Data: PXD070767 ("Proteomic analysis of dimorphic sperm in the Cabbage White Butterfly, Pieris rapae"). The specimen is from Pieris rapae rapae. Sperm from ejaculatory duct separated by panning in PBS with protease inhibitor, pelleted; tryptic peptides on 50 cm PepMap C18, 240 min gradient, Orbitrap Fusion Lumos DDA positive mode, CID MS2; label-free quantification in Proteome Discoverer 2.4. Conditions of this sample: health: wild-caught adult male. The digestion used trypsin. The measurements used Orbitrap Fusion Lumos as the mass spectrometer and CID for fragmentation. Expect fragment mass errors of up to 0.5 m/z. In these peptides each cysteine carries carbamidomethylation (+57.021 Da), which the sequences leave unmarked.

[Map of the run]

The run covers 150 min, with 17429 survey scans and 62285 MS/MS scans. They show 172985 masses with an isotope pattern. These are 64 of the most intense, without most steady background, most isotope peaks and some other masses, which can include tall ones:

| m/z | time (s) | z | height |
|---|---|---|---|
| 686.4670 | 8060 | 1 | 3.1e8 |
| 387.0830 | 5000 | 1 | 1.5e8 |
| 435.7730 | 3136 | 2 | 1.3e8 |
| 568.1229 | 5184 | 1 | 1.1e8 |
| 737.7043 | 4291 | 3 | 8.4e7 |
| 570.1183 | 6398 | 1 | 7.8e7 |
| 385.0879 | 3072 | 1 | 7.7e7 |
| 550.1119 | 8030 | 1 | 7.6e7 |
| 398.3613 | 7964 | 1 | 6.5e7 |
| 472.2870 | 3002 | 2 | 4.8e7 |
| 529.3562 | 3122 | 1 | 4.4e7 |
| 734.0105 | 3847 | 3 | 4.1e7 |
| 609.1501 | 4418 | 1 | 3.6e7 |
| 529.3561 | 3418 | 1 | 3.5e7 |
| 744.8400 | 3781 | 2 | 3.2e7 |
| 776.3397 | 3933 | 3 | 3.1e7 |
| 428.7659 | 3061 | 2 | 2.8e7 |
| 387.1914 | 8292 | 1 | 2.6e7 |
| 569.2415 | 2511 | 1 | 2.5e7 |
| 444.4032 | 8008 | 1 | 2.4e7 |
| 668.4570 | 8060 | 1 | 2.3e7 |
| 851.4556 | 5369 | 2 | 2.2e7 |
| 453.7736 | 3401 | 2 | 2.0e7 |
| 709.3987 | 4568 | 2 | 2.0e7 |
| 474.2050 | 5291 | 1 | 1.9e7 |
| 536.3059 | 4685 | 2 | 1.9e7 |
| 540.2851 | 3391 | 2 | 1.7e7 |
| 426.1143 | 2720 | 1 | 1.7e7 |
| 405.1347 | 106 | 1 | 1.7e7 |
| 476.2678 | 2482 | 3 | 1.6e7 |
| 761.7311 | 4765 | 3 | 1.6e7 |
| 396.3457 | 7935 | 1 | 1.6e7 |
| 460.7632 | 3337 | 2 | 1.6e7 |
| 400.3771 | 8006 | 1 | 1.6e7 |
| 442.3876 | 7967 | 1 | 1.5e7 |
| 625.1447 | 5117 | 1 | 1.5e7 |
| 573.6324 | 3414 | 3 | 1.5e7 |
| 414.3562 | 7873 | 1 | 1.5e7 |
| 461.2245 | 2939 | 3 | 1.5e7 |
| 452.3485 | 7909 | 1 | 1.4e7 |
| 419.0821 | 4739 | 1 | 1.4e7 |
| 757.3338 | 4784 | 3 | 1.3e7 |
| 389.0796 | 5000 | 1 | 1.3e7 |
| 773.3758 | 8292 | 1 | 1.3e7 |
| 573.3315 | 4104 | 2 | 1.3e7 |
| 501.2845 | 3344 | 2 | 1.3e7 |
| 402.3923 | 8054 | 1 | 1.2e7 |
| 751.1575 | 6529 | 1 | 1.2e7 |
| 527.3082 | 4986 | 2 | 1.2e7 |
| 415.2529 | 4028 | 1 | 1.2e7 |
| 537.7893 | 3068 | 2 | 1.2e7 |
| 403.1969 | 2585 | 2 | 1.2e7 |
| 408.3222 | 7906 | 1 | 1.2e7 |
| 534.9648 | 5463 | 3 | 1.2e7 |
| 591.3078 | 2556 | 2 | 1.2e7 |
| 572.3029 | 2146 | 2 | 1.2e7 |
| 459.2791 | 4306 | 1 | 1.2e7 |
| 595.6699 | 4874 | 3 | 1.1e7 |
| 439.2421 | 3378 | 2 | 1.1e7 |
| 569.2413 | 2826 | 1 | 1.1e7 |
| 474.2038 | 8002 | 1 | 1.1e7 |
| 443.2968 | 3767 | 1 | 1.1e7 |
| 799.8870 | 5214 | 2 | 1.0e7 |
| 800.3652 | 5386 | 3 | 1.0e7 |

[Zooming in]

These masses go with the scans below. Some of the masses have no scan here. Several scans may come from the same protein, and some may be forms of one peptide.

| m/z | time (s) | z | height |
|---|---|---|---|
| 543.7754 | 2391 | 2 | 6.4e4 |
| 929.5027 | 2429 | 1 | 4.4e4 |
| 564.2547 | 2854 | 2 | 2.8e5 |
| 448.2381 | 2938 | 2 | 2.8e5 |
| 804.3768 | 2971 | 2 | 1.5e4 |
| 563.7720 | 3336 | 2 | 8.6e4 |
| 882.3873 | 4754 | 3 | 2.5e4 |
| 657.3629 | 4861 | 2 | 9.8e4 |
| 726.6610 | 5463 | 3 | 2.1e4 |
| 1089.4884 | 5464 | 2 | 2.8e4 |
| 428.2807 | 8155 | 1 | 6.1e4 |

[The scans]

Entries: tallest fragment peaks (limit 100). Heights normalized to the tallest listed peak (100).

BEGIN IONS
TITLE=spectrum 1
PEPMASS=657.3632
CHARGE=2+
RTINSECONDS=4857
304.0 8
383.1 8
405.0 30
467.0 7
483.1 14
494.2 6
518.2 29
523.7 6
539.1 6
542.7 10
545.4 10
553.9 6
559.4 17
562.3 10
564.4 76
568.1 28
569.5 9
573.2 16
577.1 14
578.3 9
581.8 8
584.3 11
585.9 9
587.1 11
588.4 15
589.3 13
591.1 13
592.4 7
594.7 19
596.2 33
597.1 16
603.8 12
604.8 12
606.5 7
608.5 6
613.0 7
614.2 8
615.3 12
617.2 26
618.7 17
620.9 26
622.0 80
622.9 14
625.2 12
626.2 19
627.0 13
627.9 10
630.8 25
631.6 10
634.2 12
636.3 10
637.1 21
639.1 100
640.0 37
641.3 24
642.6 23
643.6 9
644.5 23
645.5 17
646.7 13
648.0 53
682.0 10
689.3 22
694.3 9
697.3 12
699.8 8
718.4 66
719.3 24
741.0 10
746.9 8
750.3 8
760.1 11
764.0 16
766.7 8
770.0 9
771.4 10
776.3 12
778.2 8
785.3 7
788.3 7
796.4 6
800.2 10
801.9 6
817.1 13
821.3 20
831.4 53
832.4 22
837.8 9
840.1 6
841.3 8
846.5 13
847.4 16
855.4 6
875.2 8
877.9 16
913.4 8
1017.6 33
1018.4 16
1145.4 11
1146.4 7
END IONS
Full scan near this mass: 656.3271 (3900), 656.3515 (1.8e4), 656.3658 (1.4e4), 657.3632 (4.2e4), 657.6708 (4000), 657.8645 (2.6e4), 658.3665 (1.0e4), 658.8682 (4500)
What it could be:
* APQWITVITER (secure)
Peaks accounted for: 304.0 = y2 | 405.0 = y3 | 483.1 = b4 | 518.2 = y4 | 564.4 = y9-H2O++ | 573.2 = y9++ | 596.2 = b5 | 597.1 = b5 M+1 | 617.2 = y5 | 622.0 = y10++ | 648.0 = precursor-H2O++ | 697.3 = b6 | 718.4 = y6 | 719.3 = y6 M+1 | 778.2 = b7-H2O | 796.4 = b7 | 831.4 = y7 | 832.4 = y7 M+1 | 1017.6 = y8 | 1018.4 = y8 M+1 | 1145.4 = y9 | 1146.4 = y9 M+1

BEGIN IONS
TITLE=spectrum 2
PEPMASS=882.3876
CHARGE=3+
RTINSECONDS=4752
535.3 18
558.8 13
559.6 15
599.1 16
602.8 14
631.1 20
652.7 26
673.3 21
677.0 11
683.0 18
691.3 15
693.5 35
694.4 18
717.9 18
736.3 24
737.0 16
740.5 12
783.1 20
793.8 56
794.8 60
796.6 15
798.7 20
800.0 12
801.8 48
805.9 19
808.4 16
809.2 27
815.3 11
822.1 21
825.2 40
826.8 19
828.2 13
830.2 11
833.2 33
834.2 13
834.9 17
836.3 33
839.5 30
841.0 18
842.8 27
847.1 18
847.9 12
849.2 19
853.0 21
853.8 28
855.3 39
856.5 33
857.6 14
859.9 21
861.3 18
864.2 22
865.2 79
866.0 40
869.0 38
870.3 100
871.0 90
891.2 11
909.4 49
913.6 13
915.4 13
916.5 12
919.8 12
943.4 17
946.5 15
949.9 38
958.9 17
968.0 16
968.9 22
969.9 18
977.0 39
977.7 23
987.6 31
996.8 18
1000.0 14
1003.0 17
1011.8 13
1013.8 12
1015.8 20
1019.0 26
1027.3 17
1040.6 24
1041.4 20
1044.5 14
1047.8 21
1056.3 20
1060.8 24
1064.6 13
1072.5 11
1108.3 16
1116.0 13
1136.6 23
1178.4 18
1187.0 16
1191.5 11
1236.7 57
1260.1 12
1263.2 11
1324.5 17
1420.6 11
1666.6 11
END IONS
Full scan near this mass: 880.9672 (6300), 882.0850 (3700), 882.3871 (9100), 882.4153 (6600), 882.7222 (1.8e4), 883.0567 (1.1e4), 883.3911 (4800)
What it could be:
* NGCGLHTAAAYFWDTATDGTCTVR (secure)
Peaks accounted for: 535.3 = y4 | 558.8 = b11++ | 693.5 = y6 | 694.4 = y6 M+1 | 783.1 = b14++ | 808.4 = y7 | 833.2 = b15++ | 847.1 = y14++ | 869.0 = b16++ | 909.4 = y8 | 977.0 = b18++ | 1072.5 = y19++

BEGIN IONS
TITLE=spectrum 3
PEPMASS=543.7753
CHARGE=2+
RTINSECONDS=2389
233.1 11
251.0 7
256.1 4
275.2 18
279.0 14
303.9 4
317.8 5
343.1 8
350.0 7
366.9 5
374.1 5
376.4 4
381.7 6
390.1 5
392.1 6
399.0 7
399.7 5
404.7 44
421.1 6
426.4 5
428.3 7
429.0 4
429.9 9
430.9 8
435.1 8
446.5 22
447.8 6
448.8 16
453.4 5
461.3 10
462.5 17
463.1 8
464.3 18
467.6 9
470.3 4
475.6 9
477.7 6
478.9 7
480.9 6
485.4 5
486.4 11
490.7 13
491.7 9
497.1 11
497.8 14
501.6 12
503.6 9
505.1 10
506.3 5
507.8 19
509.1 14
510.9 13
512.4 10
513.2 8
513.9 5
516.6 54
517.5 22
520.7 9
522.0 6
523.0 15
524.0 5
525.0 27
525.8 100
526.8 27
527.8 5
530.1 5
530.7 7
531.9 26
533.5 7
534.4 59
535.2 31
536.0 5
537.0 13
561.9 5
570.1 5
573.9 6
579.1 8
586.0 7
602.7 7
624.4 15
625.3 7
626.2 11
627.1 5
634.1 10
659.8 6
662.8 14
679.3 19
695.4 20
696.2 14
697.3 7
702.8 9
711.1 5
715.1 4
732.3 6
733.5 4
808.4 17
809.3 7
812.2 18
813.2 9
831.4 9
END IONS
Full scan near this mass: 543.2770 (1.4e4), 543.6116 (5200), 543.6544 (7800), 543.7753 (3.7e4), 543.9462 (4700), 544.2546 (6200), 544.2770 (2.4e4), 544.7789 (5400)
What it could be:
* YDIAYADKK (secure)
Peaks accounted for: 251.0 = a2 | 275.2 = y2 | 279.0 = b2 | 374.1 = b3-H2O | 390.1 = y3 | 404.7 = y7++ | 461.3 = y4 | 463.1 = b4 | 534.4 = precursor-H2O++ | 624.4 = y5 | 625.3 = y5 M+1 | 679.3 = b6-H2O | 695.4 = y6 | 697.3 = b6 | 808.4 = y7 | 809.3 = y7 M+1

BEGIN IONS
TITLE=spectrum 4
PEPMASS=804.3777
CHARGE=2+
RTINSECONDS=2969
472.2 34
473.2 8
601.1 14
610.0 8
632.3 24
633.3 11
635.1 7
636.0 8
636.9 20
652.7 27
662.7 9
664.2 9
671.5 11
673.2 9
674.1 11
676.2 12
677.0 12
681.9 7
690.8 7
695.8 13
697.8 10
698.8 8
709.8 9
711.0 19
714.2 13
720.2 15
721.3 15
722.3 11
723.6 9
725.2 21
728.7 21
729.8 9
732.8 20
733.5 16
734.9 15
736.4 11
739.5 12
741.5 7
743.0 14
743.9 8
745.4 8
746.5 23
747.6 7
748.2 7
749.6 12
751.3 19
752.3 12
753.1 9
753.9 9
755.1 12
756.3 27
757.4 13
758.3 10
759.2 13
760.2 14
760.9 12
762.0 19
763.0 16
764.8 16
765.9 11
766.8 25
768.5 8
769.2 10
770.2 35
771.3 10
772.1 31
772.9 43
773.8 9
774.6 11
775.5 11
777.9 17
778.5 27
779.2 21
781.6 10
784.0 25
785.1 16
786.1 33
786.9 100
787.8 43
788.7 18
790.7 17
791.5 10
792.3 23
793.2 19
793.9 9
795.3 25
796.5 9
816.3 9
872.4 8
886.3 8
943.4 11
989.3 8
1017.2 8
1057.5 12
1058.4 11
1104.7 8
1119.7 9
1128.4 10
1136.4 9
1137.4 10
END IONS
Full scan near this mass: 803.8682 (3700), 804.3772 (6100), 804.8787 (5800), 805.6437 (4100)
What it could be:
* YVGCAGGGATLEPAER (probable)
Peaks accounted for: 472.2 = y4 | 473.2 = y4 M+1 | 636.0 = y13-H2O++ | 886.3 = y8 | 943.4 = y9 | 989.3 = b11-H2O | 1057.5 = y11 | 1136.4 = b12

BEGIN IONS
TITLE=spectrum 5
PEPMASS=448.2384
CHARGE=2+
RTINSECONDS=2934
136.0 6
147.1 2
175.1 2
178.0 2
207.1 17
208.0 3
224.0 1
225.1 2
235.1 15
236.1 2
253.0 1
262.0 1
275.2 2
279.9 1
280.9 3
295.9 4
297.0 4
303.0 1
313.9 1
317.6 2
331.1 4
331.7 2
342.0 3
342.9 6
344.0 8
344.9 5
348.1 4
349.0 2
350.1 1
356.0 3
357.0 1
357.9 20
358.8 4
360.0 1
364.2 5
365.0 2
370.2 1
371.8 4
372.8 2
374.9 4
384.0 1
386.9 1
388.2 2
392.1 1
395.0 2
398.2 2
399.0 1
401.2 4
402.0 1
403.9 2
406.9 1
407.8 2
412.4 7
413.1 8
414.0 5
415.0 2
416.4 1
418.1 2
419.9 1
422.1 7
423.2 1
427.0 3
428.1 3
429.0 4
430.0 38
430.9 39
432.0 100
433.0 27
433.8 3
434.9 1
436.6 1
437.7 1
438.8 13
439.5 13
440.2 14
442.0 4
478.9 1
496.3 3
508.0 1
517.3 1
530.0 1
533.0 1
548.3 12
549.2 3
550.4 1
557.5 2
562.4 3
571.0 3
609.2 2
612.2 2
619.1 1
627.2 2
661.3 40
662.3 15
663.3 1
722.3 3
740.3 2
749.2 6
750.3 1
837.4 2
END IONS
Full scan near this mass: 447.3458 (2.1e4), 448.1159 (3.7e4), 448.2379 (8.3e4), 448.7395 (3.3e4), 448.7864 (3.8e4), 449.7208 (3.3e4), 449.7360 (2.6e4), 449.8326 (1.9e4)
What it could be:
* AYLCIQK (secure)
Peaks accounted for: 136.0 = immonium Y | 147.1 = y1 | 207.1 = a2 | 235.1 = b2 | 348.1 = b3 | 548.3 = y4 | 549.2 = y4 M+1 | 661.3 = y5 | 662.3 = y5 M+1 | 749.2 = b6 | 750.3 = b6 M+1

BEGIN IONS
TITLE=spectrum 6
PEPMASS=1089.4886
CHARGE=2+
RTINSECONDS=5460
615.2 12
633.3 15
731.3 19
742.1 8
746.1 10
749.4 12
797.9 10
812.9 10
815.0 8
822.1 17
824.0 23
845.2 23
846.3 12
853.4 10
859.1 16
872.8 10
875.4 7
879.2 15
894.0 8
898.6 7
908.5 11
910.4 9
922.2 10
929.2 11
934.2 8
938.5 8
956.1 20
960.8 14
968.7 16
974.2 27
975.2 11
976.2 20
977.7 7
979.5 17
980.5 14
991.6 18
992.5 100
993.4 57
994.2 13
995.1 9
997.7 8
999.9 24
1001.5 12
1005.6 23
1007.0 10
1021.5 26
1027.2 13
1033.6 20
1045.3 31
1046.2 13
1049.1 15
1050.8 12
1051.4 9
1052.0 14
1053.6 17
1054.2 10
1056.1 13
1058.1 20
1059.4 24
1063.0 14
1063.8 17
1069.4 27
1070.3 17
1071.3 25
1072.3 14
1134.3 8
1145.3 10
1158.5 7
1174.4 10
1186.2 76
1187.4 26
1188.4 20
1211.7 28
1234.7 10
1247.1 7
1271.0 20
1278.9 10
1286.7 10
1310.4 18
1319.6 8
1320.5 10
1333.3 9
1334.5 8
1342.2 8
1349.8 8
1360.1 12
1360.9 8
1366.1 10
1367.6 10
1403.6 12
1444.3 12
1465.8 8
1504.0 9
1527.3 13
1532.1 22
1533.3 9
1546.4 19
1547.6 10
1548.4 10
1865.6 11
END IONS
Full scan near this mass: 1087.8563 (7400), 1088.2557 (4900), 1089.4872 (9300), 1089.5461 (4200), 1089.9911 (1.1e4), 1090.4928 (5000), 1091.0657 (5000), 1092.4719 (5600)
What it could be:
* [+42.0106]-AQEDDEEDLVFNVEEVQK (probable)
Peaks accounted for: 615.2 = y5-NH3 | 731.3 = y6 | 845.2 = y7 | 846.3 = y7 M+1 | 859.1 = b7 | 956.1 = b8-H2O | 974.2 = b8 | 975.2 = b8 M+1 | 992.5 = y8 | 993.4 = y8 M+1 | 1158.5 = a10 | 1186.2 = b10 | 1187.4 = b10 M+1 | 1319.6 = y11 | 1333.3 = b11 | 1546.4 = b13 | 1547.6 = b13 M+1

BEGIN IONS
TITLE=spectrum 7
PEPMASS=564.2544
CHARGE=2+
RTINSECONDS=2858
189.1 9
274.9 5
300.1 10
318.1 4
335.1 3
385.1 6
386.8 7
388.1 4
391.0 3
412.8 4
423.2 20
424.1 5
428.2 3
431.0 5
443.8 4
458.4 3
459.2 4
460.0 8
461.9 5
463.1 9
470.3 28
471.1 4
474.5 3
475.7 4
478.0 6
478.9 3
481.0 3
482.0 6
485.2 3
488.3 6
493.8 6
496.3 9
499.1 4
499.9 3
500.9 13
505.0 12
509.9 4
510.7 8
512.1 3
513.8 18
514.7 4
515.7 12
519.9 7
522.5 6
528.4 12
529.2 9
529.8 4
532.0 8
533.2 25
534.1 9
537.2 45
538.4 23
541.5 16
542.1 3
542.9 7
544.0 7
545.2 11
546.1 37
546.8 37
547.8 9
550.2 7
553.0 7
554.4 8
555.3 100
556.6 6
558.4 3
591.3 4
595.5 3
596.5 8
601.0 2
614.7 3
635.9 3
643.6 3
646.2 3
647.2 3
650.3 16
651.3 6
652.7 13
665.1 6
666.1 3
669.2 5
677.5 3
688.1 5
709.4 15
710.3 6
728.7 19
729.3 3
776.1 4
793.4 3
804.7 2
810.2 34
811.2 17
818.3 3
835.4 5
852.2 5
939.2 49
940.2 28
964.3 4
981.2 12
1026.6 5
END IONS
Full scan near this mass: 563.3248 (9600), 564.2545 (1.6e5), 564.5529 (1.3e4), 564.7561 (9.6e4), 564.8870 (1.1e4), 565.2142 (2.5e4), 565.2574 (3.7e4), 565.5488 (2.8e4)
What it could be:
* TSECLNFEK (secure)
Peaks accounted for: 189.1 = b2 | 300.1 = b3-H2O | 318.1 = b3 | 423.2 = y3 | 424.1 = y3 M+1 | 460.0 = b4-H2O | 470.3 = y7++ | 478.0 = b4 | 513.8 = y8++ | 537.2 = y4 | 555.3 = precursor-H2O++ | 650.3 = y5 | 651.3 = y5 M+1 | 688.1 = b6-NH3 | 810.2 = y6 | 811.2 = y6 M+1 | 852.2 = b7 | 939.2 = y7 | 940.2 = y7 M+1 | 964.3 = b8-NH3 | 981.2 = b8

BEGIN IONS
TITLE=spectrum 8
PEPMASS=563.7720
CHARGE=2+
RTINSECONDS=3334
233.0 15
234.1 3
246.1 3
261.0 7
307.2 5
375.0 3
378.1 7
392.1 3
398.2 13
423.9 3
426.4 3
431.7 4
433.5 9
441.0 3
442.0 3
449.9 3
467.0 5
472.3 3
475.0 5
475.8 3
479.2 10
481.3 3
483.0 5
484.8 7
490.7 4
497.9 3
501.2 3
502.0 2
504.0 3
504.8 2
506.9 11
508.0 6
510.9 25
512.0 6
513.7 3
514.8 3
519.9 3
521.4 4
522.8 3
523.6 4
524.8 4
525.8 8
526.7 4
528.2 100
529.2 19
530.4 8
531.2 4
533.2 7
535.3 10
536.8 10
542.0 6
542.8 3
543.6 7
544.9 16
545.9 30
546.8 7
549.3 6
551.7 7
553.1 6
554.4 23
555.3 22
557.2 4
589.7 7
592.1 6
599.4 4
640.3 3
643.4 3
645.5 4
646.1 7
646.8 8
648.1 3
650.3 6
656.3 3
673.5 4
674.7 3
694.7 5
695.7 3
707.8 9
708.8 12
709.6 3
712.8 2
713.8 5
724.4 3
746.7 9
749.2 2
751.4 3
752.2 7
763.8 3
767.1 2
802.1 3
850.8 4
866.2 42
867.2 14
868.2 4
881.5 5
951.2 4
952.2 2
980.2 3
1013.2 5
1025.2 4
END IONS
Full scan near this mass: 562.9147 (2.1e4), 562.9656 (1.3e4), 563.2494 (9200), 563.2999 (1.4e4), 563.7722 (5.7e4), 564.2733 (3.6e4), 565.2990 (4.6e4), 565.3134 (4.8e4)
What it could be:
* IFNCLTACK (secure)
Peaks accounted for: 233.0 = a2 | 261.0 = b2 | 307.2 = y2 | 378.1 = y3 | 479.2 = y4 | 535.3 = b4 | 752.2 = y6 | 866.2 = y7 | 867.2 = y7 M+1

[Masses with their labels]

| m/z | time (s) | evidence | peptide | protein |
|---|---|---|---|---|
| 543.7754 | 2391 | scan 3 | YDIAYADKK | Uncharacterized protein (A0A821LYG4) |
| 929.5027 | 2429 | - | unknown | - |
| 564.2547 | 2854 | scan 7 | TSECLNFEK | Uncharacterized protein (A0A821LYG4) |
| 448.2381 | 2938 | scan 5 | AYLCIQK | Uncharacterized protein (A0A821LYG4) |
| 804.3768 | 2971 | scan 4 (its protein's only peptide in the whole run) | YVGCAGGGATLEPAER | 26S proteasome non-ATPase regulatory subunit 13 (A0A9P0TKV7) (rests on one peptide) |
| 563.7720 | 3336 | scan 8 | IFNCLTACK | Uncharacterized protein (A0A821LYG4) |
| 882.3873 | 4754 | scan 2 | NGCGLHTAAAYFWDTATDGTCTVR | Dynein light chain Tctex-type 1 (A0A821RIV0) |
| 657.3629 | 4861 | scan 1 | APQWITVITER | Dynein light chain Tctex-type 1 (A0A821RIV0) |
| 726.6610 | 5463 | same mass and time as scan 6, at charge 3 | [+42.0106]-AQEDDEEDLVFNVEEVQK | Dynein light chain Tctex-type 1 (A0A821RIV0) |
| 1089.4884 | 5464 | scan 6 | [+42.0106]-AQEDDEEDLVFNVEEVQK | Dynein light chain Tctex-type 1 (A0A821RIV0) |
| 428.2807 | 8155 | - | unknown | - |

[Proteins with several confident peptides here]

- Scans 1, 2 and 6: 3 peptides of Dynein light chain Tctex-type 1 (PMACD_LOCUS6283, A0A821RIV0, Pieris macdunnoughi). These scans cover residues 2-19, 39-49 and 73-96 of its 114 residues.
- Scans 3, 5, 7 and 8: 4 peptides of Uncharacterized protein (PMACD_LOCUS1211, A0A821LYG4, Pieris macdunnoughi). These scans cover residues 39-47, 162-177 and 183-191 of its 310 residues.